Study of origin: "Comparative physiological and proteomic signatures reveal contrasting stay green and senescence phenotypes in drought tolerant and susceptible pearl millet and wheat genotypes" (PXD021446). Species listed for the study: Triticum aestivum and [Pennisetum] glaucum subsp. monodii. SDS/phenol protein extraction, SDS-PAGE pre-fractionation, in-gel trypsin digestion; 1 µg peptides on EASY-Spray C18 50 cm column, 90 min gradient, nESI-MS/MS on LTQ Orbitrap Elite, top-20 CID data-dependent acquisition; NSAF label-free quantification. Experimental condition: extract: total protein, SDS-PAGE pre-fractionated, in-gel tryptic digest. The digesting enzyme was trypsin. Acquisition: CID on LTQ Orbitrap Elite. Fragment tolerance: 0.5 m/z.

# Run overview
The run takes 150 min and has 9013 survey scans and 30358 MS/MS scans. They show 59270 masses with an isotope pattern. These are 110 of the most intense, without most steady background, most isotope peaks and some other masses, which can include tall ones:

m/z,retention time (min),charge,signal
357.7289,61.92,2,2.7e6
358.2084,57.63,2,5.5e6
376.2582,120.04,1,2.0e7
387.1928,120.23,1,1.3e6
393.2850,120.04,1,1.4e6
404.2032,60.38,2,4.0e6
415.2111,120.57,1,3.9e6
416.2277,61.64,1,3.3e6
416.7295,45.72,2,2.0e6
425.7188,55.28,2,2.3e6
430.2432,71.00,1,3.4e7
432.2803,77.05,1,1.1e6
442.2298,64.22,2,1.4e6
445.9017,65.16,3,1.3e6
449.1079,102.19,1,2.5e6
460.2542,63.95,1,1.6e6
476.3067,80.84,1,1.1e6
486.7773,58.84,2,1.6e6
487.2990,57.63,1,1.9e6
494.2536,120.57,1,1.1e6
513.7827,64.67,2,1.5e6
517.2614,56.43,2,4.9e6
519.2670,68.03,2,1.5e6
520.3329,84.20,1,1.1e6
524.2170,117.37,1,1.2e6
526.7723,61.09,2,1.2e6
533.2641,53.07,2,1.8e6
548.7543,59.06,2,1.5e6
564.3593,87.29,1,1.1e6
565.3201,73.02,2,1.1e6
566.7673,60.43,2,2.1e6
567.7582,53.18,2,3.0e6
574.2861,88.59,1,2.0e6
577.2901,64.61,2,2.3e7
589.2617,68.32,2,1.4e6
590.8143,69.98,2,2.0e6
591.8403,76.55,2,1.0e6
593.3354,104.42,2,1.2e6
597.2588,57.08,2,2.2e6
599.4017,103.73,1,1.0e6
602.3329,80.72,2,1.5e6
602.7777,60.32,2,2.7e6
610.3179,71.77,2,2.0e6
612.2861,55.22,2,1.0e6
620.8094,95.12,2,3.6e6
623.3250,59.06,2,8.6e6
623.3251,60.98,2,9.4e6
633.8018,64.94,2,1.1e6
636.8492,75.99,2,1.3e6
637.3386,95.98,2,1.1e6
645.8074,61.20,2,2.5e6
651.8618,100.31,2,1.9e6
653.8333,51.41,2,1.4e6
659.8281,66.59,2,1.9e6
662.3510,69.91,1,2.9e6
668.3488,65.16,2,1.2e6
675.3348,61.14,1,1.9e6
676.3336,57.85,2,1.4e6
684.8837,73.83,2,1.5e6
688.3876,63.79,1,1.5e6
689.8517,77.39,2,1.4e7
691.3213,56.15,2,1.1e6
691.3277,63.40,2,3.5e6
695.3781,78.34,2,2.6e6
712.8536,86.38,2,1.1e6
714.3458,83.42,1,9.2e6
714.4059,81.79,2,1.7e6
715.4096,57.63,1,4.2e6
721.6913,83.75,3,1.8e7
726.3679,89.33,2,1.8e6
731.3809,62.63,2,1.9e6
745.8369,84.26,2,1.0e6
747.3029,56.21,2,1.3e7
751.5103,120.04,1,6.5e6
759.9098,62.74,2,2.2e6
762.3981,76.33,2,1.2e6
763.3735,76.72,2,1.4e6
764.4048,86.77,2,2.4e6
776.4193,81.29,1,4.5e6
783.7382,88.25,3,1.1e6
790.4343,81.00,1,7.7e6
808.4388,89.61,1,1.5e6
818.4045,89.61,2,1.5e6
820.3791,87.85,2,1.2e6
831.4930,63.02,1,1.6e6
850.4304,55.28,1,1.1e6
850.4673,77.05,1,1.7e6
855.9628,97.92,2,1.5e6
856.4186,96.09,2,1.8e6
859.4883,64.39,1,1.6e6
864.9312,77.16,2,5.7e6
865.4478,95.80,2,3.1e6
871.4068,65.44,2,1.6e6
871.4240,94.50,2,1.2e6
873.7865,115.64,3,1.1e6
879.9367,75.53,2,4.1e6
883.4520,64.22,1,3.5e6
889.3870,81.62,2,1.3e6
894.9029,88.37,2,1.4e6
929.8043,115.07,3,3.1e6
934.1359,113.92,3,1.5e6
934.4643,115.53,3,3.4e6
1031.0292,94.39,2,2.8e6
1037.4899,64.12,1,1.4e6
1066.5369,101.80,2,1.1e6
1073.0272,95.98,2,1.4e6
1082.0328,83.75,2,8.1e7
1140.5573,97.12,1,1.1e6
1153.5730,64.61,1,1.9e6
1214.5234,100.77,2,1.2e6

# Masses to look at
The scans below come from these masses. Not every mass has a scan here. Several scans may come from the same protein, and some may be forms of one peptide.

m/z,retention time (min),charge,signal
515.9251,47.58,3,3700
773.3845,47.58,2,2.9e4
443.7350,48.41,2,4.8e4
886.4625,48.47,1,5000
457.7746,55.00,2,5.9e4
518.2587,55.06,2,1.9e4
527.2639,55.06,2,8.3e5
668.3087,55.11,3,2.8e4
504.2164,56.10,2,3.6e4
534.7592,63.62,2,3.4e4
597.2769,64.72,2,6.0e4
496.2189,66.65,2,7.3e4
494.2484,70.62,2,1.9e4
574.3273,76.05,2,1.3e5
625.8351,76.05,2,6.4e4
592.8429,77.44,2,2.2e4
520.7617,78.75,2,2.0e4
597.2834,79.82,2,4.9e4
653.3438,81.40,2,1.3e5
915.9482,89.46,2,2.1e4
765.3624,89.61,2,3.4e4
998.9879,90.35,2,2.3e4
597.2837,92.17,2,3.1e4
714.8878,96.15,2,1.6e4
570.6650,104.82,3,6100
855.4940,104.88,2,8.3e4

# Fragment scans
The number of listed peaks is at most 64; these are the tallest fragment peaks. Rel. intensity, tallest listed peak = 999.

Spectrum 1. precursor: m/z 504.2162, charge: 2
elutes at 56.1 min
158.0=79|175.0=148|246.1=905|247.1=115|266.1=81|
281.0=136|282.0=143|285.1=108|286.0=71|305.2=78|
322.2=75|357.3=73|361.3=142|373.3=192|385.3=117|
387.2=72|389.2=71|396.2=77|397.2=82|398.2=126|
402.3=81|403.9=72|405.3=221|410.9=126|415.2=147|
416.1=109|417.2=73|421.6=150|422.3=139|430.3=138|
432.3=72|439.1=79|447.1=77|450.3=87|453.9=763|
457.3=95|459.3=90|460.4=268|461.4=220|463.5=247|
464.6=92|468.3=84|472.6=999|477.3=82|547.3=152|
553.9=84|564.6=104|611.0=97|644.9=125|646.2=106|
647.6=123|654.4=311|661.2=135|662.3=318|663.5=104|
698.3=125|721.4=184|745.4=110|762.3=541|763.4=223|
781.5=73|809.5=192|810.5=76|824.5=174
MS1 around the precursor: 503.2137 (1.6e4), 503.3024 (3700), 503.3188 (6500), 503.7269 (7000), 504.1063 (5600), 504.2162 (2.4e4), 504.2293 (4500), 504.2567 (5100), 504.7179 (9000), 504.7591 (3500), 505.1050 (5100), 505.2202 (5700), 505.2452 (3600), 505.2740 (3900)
Fragment ions:
175.0  y1
246.1  y2
361.3  y3
547.3  y4
662.3  y5
809.5  y6
405.3  y6 2+
453.9  y7 2+
762.3  b6
158.0  y1-NH3
396.2  y6-H2O 2+
663.5  y5 isotope
763.4  b6 isotope
810.5  y6 isotope
Proposed sequence: TPM[+15.9949]DWDAR
Chance of being right: 99%
From: Protein kinase domain-containing protein (CFC21_041441, A0A9R1JU98, Triticum aestivum)

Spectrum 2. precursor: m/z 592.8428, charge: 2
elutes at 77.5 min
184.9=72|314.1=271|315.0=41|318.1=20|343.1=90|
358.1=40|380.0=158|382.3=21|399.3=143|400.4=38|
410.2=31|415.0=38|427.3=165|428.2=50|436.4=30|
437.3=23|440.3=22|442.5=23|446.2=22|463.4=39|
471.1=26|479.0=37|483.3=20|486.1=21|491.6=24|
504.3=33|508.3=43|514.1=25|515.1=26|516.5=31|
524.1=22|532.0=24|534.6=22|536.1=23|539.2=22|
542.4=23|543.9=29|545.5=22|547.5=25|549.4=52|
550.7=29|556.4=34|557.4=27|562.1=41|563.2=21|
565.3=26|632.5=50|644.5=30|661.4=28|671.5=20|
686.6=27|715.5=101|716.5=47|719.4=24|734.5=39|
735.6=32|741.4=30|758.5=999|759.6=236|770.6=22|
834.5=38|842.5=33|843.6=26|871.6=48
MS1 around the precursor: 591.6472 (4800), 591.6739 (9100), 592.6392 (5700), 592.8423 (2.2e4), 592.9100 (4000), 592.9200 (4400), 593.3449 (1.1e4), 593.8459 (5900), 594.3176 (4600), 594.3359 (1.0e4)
Fragment ions:
343.1  y3
661.4  y5
758.5  y6
380.0  y6 2+
871.6  y7
314.1  b3
427.3  b4
671.5  b6
842.5  b7
741.4  y6-NH3
399.3  a4
428.2  b4 isotope
759.6  y6 isotope
Proposed sequence: LAEIPFK[+43.0058]PAR
Chance of being right: 90%
From: Aconitate hydratase (LOC123139919, A0A3B6PT84, Triticum aestivum)

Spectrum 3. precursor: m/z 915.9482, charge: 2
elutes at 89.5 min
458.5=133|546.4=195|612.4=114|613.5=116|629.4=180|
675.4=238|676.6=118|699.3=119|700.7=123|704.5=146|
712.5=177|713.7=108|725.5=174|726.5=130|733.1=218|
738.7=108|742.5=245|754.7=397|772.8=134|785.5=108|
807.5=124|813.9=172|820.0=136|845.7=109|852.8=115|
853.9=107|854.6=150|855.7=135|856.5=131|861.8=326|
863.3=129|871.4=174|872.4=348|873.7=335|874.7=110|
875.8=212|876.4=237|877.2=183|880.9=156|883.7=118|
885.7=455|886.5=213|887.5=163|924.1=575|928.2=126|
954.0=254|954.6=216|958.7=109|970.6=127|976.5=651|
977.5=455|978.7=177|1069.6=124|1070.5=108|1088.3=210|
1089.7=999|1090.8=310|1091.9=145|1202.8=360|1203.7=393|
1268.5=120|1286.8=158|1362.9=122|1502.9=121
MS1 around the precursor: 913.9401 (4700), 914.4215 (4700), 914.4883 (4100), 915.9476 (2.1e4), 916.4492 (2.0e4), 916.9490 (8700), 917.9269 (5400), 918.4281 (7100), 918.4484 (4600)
Fragment ions:
546.4  y5
675.4  y6
976.5  y8
1089.7  y9
1202.8  y10
1502.9  y12
629.4  b5
742.5  b6
970.6  b8
612.4  b5-NH3
725.5  b6-NH3
977.5  y8 isotope
1090.8  y9 isotope
Proposed sequence: NDVEK[+43.0058]IIDWENTSPK
Chance of being right: 90%
From: Aconitate hydratase (LOC123139919, A0A3B6PT84, Triticum aestivum)

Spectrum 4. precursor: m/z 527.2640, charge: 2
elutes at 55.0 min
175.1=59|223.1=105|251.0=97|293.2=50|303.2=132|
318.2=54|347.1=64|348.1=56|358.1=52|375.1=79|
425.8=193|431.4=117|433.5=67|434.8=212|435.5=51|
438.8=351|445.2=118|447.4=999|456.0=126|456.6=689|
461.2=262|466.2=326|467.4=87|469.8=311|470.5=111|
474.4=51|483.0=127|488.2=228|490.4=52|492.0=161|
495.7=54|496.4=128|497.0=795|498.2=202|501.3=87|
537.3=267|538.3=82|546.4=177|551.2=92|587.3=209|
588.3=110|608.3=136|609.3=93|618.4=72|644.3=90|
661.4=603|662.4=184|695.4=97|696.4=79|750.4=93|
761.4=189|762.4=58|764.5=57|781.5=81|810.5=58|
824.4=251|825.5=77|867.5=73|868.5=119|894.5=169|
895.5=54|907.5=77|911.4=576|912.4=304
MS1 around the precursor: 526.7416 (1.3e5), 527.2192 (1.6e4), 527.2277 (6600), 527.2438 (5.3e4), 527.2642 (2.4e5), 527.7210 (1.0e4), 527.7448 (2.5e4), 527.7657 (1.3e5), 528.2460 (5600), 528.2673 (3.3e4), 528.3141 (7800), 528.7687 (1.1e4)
Fragment ions: none made
Proposed sequence: no peptide assigned

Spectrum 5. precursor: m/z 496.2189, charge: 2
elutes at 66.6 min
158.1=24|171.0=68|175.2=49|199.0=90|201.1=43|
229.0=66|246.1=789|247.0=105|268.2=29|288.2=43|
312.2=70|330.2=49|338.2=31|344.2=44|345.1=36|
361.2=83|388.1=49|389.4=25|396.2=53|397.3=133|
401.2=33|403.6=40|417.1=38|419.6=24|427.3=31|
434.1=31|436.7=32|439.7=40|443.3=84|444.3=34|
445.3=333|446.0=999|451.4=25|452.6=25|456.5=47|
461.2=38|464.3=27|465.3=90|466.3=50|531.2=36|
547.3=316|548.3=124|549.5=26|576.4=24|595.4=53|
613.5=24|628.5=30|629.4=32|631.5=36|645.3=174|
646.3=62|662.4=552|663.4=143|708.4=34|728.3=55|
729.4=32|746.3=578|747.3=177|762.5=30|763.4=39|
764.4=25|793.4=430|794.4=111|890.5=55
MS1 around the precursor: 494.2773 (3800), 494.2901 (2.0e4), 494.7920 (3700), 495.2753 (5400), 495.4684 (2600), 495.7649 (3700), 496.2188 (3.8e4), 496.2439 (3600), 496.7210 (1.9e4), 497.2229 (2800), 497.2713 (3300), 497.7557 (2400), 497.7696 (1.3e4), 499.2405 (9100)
Relative to scan 1, the neutral mass is about 15.99 Da lighter. Recurring here: scan 1's y1, y2, y3, y4 and y5. Shifted by that mass, divided by the ion's charge: scan 1's b6 to 746.3, y6 to 793.4, y6 2+ to 397.3, y7 2+ to 446.0.
Fragment ions:
175.2  y1
246.1  y2
361.2  y3
547.3  y4
662.4  y5
793.4  y6
397.3  y6 2+
890.5  y7
446.0  y7 2+
199.0  b2
330.2  b3
445.3  b4
631.5  b5
746.3  b6
344.2  y3-NH3
645.3  y5-NH3
312.2  b3-H2O
427.3  b4-H2O
728.3  b6-H2O
548.3  y4 isotope
646.3  y5-NH3 isotope
663.4  y5 isotope
729.4  b6-H2O isotope
747.3  b6 isotope
794.4  y6 isotope
Proposed sequence: TPMDWDAR
Chance of being right: 99%
From: Protein kinase domain-containing protein (CFC21_041441, A0A9R1JU98, Triticum aestivum)

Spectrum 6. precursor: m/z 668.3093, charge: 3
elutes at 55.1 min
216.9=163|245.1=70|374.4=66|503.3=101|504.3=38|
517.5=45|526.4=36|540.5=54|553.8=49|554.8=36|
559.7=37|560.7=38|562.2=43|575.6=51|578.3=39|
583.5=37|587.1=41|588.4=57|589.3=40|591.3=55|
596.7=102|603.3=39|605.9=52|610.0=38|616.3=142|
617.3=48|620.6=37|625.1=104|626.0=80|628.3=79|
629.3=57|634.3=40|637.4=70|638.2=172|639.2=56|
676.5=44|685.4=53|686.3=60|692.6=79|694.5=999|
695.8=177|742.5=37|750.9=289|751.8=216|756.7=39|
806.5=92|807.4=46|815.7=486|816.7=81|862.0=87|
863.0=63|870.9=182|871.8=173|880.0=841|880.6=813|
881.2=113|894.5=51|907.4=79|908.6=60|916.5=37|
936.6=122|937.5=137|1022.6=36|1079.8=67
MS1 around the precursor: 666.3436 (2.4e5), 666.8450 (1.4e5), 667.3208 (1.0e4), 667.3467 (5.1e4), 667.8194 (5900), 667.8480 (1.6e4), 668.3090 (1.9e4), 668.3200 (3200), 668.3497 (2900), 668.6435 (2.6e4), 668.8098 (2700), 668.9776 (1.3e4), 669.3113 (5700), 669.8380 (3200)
Fragment ions:
591.3  y5
894.5  y8
1022.6  y9
1079.8  y10
540.5  y10 2+
637.4  y12 2+
694.5  y14 2+
750.9  y15 2+
815.7  y16 2+
936.6  y18 2+
245.1  b2
374.4  b3
503.3  b4
616.3  b5
605.9  b12 2+
806.5  y16-H2O 2+
596.7  b12-H2O 2+
504.3  b4 isotope
617.3  b5 isotope
Proposed sequence: MIEEIGGGHGQTTTEESAR
Chance of being right: 99%
From: Protein kinase domain-containing protein (CFC21_041441, A0A9R1JU98, Triticum aestivum)

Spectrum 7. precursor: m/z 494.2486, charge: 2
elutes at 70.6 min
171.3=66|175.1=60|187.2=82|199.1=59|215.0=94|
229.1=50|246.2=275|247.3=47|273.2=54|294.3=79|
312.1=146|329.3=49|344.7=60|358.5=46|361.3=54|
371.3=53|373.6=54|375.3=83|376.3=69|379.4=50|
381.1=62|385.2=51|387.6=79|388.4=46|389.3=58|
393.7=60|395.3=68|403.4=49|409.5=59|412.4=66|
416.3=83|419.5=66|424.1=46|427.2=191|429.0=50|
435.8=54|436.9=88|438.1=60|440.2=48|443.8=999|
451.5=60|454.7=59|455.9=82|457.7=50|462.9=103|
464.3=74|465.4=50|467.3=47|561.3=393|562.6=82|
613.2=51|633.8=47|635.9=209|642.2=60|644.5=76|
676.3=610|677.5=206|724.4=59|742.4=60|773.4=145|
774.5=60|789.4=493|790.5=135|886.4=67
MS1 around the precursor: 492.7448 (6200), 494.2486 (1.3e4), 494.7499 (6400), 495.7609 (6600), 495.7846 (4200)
Fragment ions:
175.1  y1
246.2  y2
375.3  y3
561.3  y4
676.3  y5
789.4  y6
886.4  y7
443.8  y7 2+
199.1  b2
312.1  b3
427.2  b4
613.2  b5
742.4  b6
229.1  y2-NH3
724.4  b6-H2O
677.5  y5 isotope
790.5  y6 isotope
Proposed sequence: TPLDWEAR
Chance of being right: 99%
From: a variant or close relative of Protein kinase domain-containing protein (CFC21_041441, A0A9R1JU98, Triticum aestivum)

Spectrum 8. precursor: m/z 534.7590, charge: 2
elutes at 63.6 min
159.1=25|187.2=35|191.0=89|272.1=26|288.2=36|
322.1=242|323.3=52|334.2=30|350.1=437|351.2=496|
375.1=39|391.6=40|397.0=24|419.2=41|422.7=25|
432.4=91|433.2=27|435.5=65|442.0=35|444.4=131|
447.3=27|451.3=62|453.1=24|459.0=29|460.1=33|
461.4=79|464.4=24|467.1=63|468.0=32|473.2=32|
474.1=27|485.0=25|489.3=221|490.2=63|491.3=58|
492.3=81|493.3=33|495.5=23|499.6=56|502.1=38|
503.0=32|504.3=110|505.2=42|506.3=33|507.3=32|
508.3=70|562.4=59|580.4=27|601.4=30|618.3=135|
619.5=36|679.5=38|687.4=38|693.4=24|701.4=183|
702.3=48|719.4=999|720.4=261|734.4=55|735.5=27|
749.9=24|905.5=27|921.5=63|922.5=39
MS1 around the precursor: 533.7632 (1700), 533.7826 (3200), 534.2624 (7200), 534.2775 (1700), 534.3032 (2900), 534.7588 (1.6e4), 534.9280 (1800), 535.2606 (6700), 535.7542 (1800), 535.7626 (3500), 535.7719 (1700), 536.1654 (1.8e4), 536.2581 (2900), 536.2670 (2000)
Fragment ions:
288.2  y2
432.4  y4
489.3  y5
618.3  y6
719.4  y7
905.5  y8
350.1  b2
451.3  b3
601.4  y6-NH3
701.4  y7-H2O
351.2  y7-H2O 2+
444.4  y8-H2O 2+
433.2  b3-H2O
322.1  a2
159.1  immonium W
490.2  y5 isotope
720.4  y7 isotope
Proposed sequence: YWTEGGSLR
Chance of being right: 99%
From: Dof zinc finger protein (CFC21_083968, A0A9R1L6S5, Triticum aestivum)

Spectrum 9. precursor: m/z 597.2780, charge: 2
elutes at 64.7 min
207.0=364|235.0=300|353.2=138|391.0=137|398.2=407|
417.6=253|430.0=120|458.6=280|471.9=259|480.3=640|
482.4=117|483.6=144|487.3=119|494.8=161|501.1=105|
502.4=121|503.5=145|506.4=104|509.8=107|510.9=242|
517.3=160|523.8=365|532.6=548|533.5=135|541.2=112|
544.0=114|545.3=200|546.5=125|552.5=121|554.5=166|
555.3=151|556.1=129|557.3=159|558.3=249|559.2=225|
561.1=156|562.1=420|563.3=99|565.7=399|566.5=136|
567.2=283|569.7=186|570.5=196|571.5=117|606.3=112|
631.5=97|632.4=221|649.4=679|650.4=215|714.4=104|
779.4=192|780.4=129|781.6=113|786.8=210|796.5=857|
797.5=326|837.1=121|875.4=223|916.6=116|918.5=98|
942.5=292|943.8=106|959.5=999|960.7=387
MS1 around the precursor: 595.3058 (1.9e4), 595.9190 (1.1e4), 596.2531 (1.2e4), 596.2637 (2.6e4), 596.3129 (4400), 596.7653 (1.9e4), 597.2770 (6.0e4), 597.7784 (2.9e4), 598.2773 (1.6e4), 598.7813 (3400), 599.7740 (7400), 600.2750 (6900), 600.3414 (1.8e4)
Fragment ions:
649.4  y5
796.5  y6
959.5  y7
480.3  y7 2+
235.0  b2
398.2  b3
545.3  b4
632.4  b5
918.5  b7
942.5  y7-NH3
207.0  a2
562.1  y4 or y8 2+
650.4  y5 isotope
797.5  y6 isotope
Proposed sequence: AYYFSK[+43.0058]DEK
Chance of being right: 85%
From: Protein kinase domain-containing protein (CFC21_041441, A0A9R1JU98, Triticum aestivum)

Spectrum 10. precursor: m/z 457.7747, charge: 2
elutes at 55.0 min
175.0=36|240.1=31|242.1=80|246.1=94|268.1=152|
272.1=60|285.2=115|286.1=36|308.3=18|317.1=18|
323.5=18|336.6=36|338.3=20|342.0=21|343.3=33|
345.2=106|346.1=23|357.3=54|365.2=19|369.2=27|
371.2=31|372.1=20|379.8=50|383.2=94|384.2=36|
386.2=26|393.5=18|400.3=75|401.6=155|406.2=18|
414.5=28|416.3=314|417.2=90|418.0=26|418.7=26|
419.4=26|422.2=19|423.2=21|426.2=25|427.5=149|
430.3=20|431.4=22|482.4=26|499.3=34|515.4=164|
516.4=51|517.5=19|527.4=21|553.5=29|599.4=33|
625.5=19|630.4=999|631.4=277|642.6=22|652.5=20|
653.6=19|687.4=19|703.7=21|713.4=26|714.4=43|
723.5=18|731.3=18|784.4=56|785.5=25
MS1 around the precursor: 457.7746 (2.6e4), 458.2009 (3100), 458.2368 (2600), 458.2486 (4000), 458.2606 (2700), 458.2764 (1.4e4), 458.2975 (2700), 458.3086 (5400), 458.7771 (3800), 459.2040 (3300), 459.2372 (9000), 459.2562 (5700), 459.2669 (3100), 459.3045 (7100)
Fragment ions:
246.1  y2
345.2  y3
416.3  y4
515.4  y5
630.4  y6
401.6  y7 2+
285.2  b2
400.3  b3
499.3  b4
784.4  y7-NH3
268.1  b2-NH3
383.2  b3-NH3
652.5  b6-NH3
417.2  y4 isotope
516.4  y5 isotope
631.4  y6 isotope
785.5  y7-NH3 isotope
Proposed sequence: LK[+43.0058]DVAVAR
Chance of being right: 85%
From: Protein kinase domain-containing protein (CFC21_041441, A0A9R1JU98, Triticum aestivum)

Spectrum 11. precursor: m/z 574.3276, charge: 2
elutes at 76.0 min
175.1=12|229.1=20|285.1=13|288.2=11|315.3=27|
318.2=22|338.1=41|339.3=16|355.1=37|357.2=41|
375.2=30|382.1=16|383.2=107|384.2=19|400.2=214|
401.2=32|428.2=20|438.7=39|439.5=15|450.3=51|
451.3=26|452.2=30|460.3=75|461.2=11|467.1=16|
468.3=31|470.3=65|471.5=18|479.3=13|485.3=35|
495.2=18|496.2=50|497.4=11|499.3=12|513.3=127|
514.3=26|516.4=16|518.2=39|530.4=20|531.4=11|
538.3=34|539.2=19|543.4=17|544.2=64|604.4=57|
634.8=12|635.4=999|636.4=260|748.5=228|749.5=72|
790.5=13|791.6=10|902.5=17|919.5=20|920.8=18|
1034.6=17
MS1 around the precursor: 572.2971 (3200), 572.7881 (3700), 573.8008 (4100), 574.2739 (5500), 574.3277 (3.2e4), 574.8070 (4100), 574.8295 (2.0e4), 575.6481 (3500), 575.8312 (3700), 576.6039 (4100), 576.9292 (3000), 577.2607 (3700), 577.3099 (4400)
Fragment ions:
175.1  y1
288.2  y2
375.2  y3
538.3  y4
635.4  y5
318.2  y5 2+
748.5  y6
919.5  y7
460.3  y7 2+
400.2  b3
513.3  b4
357.2  y3-H2O
383.2  b3-NH3
496.2  b4-NH3
485.3  a4
384.2  b3-NH3 isotope
401.2  b3 isotope
497.4  b4-NH3 isotope
514.3  b4 isotope
636.4  y5 isotope
749.5  y6 isotope
Proposed sequence: IDK[+43.0058]LPYSIR
Chance of being right: 90%
From: Aconitate hydratase (LOC123139919, A0A3B6PT84, Triticum aestivum)

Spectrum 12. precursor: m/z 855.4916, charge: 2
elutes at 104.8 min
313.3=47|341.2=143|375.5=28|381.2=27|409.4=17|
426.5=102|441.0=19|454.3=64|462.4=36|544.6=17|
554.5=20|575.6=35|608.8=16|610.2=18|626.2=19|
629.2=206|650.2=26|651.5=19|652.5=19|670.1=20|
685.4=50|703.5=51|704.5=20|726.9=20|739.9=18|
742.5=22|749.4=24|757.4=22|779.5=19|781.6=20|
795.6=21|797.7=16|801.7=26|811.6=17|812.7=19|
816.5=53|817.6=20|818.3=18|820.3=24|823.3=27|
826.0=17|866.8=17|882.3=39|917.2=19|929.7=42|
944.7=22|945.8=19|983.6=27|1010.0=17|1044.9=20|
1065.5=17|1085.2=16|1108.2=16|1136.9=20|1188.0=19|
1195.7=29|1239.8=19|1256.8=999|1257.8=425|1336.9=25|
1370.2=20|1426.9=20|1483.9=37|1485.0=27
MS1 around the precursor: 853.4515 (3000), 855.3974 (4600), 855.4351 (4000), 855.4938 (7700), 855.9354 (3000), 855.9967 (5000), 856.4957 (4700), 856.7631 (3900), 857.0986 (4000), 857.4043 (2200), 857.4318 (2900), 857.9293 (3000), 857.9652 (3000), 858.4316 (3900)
Fragment ions:
375.5  y3
462.4  y4
575.6  y5
703.5  y6
816.5  y7
929.7  y8
1256.8  y11
629.2  y11 2+
1426.9  y13
1483.9  y14
742.5  y14 2+
341.2  b4
454.3  b5
781.6  b8
313.3  a4
426.5  a5
704.5  y6 isotope
817.6  y7 isotope
1257.8  y11 isotope
1485.0  y14 isotope
Proposed sequence: IIGGIPDDLLQLSSLR
Chance of being right: 99%
From: a variant or close relative of Protein kinase domain-containing protein (CFC21_041441, A0A9R1JU98, Triticum aestivum)

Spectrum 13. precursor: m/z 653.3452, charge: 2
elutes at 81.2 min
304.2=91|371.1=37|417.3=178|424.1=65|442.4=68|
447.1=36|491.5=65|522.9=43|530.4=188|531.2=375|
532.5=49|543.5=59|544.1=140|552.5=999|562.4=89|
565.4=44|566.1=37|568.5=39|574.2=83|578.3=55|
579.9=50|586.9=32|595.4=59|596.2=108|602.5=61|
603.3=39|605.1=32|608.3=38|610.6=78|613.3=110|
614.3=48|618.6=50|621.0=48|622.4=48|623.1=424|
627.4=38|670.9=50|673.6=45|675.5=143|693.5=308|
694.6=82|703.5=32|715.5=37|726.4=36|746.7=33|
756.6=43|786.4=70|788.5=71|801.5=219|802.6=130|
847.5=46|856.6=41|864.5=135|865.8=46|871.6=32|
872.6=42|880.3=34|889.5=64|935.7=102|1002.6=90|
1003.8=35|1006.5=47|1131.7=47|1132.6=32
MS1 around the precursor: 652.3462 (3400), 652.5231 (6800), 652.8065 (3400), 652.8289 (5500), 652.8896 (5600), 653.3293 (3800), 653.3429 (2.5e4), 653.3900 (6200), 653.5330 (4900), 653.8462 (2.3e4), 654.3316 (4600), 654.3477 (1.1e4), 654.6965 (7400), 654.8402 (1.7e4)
Fragment ions:
304.2  y2
417.3  y3
530.4  y4
693.5  y5
864.5  y6
935.7  y7
1006.5  y8
552.5  y9 2+
371.1  b4
442.4  b5
613.3  b6
889.5  b8
1002.6  b9
1131.7  b10
675.5  y5-H2O
847.5  y6-NH3
595.4  b6-H2O
871.6  b8-H2O
596.2  b6-NH3 or y10 2+
614.3  b6 isotope
694.6  y5 isotope
1132.6  b10 isotope
Proposed sequence: DSPAAK[+43.0058]YLLER
Chance of being right: 90%
From: Aconitate hydratase (LOC123139919, A0A3B6PT84, Triticum aestivum)

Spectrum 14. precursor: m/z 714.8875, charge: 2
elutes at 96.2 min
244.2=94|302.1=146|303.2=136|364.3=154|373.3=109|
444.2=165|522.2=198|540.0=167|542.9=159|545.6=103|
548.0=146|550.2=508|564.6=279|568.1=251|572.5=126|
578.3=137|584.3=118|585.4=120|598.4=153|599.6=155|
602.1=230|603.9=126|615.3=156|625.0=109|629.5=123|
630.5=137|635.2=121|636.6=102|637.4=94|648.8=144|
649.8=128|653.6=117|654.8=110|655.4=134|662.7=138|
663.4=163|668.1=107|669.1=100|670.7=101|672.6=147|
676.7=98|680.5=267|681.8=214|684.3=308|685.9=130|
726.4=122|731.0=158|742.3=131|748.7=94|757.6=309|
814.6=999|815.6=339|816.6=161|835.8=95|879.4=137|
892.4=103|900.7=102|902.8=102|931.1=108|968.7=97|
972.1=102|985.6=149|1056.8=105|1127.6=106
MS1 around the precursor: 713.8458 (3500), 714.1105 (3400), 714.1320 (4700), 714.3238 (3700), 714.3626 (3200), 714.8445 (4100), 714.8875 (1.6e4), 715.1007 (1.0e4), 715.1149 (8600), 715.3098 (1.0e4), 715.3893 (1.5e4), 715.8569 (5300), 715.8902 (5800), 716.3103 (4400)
Fragment ions:
757.6  y7
814.6  y8
985.6  y9
1056.8  y10
1127.6  y11
564.6  y11 2+
302.1  b2
373.3  b3
444.2  b4
615.3  b5
598.4  b5-NH3
655.4  b6-NH3
815.6  y8 isotope
Proposed sequence: DWAAK[+43.0058]GPMLLGVK
Chance of being right: 90%
From: Aconitate hydratase (LOC123139919, A0A3B6PT84, Triticum aestivum)

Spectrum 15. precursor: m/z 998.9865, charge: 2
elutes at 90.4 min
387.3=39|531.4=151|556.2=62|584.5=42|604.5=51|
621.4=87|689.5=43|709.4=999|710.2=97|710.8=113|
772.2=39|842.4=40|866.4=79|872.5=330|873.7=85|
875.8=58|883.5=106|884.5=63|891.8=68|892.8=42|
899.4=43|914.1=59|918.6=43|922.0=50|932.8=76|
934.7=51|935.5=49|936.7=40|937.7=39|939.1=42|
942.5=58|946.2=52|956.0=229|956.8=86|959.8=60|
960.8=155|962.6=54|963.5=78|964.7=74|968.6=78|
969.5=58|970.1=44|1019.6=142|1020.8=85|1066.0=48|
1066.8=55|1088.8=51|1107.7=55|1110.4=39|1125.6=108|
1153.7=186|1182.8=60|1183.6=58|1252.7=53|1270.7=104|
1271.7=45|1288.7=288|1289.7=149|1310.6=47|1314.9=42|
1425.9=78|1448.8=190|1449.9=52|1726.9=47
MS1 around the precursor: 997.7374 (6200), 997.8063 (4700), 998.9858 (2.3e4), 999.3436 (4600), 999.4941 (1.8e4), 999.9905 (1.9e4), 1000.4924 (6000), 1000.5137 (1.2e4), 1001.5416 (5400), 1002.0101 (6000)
Fragment ions:
709.4  y7
872.5  y8
1019.6  y9
956.0  y16 2+
1125.6  b9
1288.7  b10
1107.7  b9-H2O
1270.7  b10-H2O
873.7  y8 isotope
1289.7  b10 isotope
Proposed sequence: SLEIEDQYFYPGSPVPR
Chance of being right: 90%
From: PH domain-containing protein (CFC21_006991, A0A9R1DD17, Triticum aestivum)

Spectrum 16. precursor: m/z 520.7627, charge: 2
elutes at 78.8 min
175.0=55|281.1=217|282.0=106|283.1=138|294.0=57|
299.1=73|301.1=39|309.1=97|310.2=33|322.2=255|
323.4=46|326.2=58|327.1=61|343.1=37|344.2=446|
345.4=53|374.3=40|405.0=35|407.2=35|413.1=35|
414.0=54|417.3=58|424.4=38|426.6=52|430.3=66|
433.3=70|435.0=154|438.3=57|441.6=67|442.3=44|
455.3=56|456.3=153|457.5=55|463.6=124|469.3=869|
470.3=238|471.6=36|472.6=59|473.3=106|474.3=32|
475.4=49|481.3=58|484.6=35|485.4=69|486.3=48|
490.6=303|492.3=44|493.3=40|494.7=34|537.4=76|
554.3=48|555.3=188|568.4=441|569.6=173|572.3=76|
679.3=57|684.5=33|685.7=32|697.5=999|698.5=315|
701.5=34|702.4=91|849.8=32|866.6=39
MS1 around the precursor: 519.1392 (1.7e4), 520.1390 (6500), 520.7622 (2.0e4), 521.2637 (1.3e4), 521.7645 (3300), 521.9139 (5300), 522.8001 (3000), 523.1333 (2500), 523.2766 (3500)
Fragment ions:
322.2  y2
469.3  y3
568.4  y4
697.5  y5
435.0  y6 2+
463.6  y7 2+
344.2  b3
473.3  b4
572.3  b5
679.3  y5-H2O
326.2  b3-H2O
327.1  b3-NH3
455.3  b4-H2O
456.3  b4-NH3
554.3  b5-H2O
555.3  b5-NH3
702.4  b6-NH3
457.5  b4-NH3 isotope
470.3  y3 isotope
474.3  b4 isotope
569.6  y4 isotope
698.5  y5 isotope
Proposed sequence: DGK[+43.0058]EVFFR
Chance of being right: 90%
From: Aconitate hydratase (LOC123139919, A0A3B6PT84, Triticum aestivum)

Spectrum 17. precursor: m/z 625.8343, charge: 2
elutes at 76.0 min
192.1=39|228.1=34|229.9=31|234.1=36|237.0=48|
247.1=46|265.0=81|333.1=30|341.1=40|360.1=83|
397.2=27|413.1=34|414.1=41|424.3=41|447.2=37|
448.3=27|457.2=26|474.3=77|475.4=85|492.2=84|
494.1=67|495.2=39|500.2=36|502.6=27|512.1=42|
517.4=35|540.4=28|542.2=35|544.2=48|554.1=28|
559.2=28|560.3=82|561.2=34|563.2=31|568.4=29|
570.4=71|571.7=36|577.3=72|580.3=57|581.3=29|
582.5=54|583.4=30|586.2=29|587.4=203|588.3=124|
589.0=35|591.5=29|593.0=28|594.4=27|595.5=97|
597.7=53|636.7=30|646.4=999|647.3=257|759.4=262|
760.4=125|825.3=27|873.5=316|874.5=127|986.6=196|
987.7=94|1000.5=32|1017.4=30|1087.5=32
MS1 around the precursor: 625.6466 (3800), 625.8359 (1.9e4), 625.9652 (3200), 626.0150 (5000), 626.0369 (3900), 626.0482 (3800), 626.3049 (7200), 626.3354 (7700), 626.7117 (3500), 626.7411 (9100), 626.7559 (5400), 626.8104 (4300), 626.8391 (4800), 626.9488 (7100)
Fragment ions:
234.1  y2
333.1  y3
646.4  y6
759.4  y7
873.5  y8
986.6  y9
265.0  b2
492.2  b4
247.1  b2-H2O
360.1  b3-H2O
474.3  b4-H2O
587.4  b5-H2O
1000.5  b9-NH3
577.3  a5
647.3  y6 isotope
760.4  y7 isotope
874.5  y8 isotope
987.7  y9 isotope
Proposed sequence: YTINLPTDVSK
Chance of being right: 99%
From: Aconitate hydratase (LOC123139919, A0A3B6PT84, Triticum aestivum)

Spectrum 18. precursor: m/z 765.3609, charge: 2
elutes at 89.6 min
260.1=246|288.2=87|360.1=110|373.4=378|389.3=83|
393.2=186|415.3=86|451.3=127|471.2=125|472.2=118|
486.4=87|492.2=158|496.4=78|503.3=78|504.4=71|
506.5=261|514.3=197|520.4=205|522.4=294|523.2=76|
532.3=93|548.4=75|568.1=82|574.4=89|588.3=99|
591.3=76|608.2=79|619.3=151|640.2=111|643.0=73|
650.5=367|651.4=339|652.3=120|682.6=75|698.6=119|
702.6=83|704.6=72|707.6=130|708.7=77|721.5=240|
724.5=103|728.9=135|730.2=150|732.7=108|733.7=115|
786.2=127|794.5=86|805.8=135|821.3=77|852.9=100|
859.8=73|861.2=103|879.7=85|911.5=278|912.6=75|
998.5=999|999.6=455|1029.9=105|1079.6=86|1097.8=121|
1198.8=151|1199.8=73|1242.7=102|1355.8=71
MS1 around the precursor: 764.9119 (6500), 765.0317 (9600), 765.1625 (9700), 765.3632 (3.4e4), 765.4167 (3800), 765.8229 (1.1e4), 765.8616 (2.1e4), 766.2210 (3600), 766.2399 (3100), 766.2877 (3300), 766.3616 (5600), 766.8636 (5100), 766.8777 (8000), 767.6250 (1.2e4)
Fragment ions:
288.2  y2
451.3  y3
522.4  y4
911.5  y7
998.5  y8
1198.8  y10
532.3  b5
619.3  b6
1242.7  b11
1355.8  b12
415.3  b4-H2O
514.3  b5-H2O
1079.6  b10 or y9-H2O
523.2  y4 isotope
912.6  y7 isotope
999.6  y8 isotope
1199.8  y10 isotope
Proposed sequence: SDETVSM[+15.9949]IEAYLR
Chance of being right: 99%
From: Aconitate hydratase (LOC123139919, A0A3B6PT84, Triticum aestivum)

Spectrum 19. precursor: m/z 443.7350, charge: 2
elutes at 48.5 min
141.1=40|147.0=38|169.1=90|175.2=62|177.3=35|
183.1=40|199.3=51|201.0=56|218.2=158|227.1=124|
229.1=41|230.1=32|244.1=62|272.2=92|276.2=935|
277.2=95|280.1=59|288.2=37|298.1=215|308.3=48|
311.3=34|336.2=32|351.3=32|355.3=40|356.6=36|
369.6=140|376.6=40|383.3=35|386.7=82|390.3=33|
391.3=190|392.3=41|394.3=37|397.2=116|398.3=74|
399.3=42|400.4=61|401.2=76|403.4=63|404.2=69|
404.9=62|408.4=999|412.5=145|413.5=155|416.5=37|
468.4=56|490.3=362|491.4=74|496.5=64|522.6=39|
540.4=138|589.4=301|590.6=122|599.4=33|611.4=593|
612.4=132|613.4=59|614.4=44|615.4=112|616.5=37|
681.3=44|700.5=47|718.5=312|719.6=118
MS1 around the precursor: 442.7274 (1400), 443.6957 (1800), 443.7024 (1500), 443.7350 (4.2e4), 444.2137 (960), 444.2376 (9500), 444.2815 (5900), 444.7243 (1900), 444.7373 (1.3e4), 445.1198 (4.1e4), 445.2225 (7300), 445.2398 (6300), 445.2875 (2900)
Fragment ions:
175.2  y1
276.2  y2
391.3  y3
490.3  y4
589.4  y5
718.5  y6
408.4  y7 2+
169.1  b2
298.1  b3
397.2  b4
496.5  b5
611.4  b6
280.1  b3-H2O
141.1  a2
392.3  y3 isotope
491.4  y4 isotope
590.6  y5 isotope
612.4  b6 isotope
719.6  y6 isotope
Proposed sequence: APEVVDTR
Chance of being right: 99%
From: Protein kinase domain-containing protein (CFC21_041441, A0A9R1JU98, Triticum aestivum)

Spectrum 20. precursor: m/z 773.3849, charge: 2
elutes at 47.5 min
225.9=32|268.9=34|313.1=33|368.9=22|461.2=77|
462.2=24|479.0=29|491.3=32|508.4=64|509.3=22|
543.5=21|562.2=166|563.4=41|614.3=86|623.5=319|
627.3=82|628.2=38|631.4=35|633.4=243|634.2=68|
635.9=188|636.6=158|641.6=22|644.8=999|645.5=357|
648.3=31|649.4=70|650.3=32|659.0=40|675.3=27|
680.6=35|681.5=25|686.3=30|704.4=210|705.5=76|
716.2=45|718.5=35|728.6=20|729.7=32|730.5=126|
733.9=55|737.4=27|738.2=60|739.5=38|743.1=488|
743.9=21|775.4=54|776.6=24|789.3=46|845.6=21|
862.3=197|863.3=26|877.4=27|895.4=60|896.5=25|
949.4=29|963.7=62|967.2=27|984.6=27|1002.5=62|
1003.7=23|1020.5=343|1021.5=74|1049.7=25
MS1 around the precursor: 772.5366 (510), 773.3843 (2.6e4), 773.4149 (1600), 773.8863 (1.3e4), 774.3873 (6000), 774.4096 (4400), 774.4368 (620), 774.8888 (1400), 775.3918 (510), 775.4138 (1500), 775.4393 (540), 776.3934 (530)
Fragment ions:
461.2  y4
562.2  y5
633.4  y6
704.4  y7
775.4  y8
862.3  y9
1020.5  y11
644.8  y13 2+
984.6  b11
1002.5  y11-H2O
895.4  b10-H2O
627.3  b14-NH3 2+ or b14-H2O 2+
635.9  b14 2+ or y13-H2O 2+
462.2  y4 isotope
563.4  y5 isotope
634.2  y6 isotope
705.5  y7 isotope
776.6  y8 isotope
863.3  y9 isotope
1021.5  y11 isotope
Proposed sequence: EGAPK[+43.0058]GTSAAATGQTR
Chance of being right: 90%
From: Protein kinase domain-containing protein (CFC21_041441, A0A9R1JU98, Triticum aestivum)

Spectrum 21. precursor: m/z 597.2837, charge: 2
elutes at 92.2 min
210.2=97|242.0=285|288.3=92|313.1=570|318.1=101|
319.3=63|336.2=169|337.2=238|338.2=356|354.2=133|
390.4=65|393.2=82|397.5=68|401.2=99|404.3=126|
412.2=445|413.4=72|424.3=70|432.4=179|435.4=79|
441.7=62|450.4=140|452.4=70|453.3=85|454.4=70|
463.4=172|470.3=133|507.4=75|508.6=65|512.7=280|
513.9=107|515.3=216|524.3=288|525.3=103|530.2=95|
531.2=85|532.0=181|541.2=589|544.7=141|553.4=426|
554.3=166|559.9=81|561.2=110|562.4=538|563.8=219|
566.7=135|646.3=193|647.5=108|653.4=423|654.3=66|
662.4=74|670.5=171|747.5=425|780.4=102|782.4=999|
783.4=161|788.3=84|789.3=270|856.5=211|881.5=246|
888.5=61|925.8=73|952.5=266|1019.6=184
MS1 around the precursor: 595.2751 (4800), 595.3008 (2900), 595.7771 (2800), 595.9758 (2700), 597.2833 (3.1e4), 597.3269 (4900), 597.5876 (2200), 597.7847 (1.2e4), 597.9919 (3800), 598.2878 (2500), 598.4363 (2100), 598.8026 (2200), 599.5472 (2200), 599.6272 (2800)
Fragment ions:
338.2  y2
524.3  y3
653.4  y4
782.4  y5
881.5  y6
952.5  y7
242.0  b2
313.1  b3
412.2  b4
670.5  b6
856.5  b7
1019.6  b8
507.4  y3-NH3
541.2  y8 2+ or b5
413.4  b4 isotope
525.3  y3 isotope
654.3  y4 isotope
783.4  y5 isotope
Proposed sequence: [+42.0106]-AQAVEEWYR
Chance of being right: 99%
From: Derlin (LOC123123970, A0A3B6N362, Triticum aestivum)

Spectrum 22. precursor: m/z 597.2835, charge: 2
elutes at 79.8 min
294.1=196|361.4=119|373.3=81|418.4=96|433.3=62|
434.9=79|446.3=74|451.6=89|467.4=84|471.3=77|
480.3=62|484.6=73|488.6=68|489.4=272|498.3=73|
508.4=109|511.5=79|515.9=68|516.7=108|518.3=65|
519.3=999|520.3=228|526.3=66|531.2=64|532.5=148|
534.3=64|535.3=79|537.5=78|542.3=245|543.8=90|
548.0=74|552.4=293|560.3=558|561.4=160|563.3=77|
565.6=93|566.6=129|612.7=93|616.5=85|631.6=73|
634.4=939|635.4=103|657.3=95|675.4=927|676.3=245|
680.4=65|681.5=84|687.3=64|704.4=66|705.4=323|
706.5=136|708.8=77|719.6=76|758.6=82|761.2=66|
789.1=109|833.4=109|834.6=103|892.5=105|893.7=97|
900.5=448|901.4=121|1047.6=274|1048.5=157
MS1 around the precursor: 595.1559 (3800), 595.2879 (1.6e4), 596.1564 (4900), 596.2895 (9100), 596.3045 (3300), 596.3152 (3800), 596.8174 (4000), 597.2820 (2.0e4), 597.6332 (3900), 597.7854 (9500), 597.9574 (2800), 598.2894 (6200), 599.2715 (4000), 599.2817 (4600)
Fragment ions:
294.1  y2
519.3  y4
634.4  y5
705.4  y6
833.4  y8
361.4  b4
418.4  b5
489.4  b6
560.3  b7
675.4  b8
900.5  b10
1047.6  b11
471.3  b6-H2O
542.3  b7-H2O
657.3  b8-H2O
520.3  y4 isotope
561.4  b7 isotope
635.4  y5 isotope
676.3  b8 isotope
706.5  y6 isotope
901.4  b10 isotope
1048.5  b11 isotope
Proposed sequence: FGGVGAADPQFQ
Chance of being right: 99%
From: Derlin (LOC123123970, A0A3B6N362, Triticum aestivum)

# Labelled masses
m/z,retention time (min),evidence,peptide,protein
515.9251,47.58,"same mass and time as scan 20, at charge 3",EGAPK[+43.0058]GTSAAATGQTR,Protein kinase domain-containing protein (A0A9R1JU98)
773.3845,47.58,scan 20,EGAPK[+43.0058]GTSAAATGQTR,Protein kinase domain-containing protein (A0A9R1JU98)
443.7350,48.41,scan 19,APEVVDTR,Protein kinase domain-containing protein (A0A9R1JU98)
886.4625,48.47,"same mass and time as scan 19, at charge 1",APEVVDTR,Protein kinase domain-containing protein (A0A9R1JU98)
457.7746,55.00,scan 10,LK[+43.0058]DVAVAR,Protein kinase domain-containing protein (A0A9R1JU98)
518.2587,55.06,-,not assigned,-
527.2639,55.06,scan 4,not assigned,-
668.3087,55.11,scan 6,MIEEIGGGHGQTTTEESAR,Protein kinase domain-containing protein (A0A9R1JU98)
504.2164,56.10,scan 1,TPM[+15.9949]DWDAR,Protein kinase domain-containing protein (A0A9R1JU98)
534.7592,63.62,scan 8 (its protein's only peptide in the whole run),YWTEGGSLR,Dof zinc finger protein (A0A9R1L6S5) (rests on one peptide)
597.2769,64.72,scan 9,AYYFSK[+43.0058]DEK,Protein kinase domain-containing protein (A0A9R1JU98)
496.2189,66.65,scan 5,TPMDWDAR,Protein kinase domain-containing protein (A0A9R1JU98)
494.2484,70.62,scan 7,TPLDWEAR,a variant or close relative of Protein kinase domain-containing protein (A0A9R1JU98)
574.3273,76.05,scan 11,IDK[+43.0058]LPYSIR,Aconitate hydratase (A0A3B6PT84)
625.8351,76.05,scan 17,YTINLPTDVSK,Aconitate hydratase (A0A3B6PT84)
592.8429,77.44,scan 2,LAEIPFK[+43.0058]PAR,Aconitate hydratase (A0A3B6PT84)
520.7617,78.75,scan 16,DGK[+43.0058]EVFFR,Aconitate hydratase (A0A3B6PT84)
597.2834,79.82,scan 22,FGGVGAADPQFQ,Derlin (A0A3B6N362)
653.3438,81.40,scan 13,DSPAAK[+43.0058]YLLER,Aconitate hydratase (A0A3B6PT84)
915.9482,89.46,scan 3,NDVEK[+43.0058]IIDWENTSPK,Aconitate hydratase (A0A3B6PT84)
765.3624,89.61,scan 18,SDETVSM[+15.9949]IEAYLR,Aconitate hydratase (A0A3B6PT84)
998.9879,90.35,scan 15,SLEIEDQYFYPGSPVPR,PH domain-containing protein (A0A9R1DD17)
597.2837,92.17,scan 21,[+42.0106]-AQAVEEWYR,Derlin (A0A3B6N362)
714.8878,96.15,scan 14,DWAAK[+43.0058]GPMLLGVK,Aconitate hydratase (A0A3B6PT84)
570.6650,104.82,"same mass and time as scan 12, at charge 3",IIGGIPDDLLQLSSLR,a variant or close relative of Protein kinase domain-containing protein (A0A9R1JU98)
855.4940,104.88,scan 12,IIGGIPDDLLQLSSLR,a variant or close relative of Protein kinase domain-containing protein (A0A9R1JU98)

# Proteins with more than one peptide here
- Scans 1, 5, 6, 7, 9, 10, 12, 19 and 20: 8 peptides of Protein kinase domain-containing protein (CFC21_041441, A0A9R1JU98, Triticum aestivum) or of its close relatives.
- Scans 2, 3, 11, 13, 14, 16, 17 and 18: 8 peptides of Aconitate hydratase (LOC123139919, A0A3B6PT84, Triticum aestivum). These scans cover residues 113-121, 139-163, 407-419, 661-668, 770-780, 863-875 and 917-927 of its 977 residues.
- Scans 21 and 22: 2 peptides of Derlin (LOC123123970, A0A3B6N362, Triticum aestivum). These scans cover residues 2-10 and 240-251 of its 251 residues.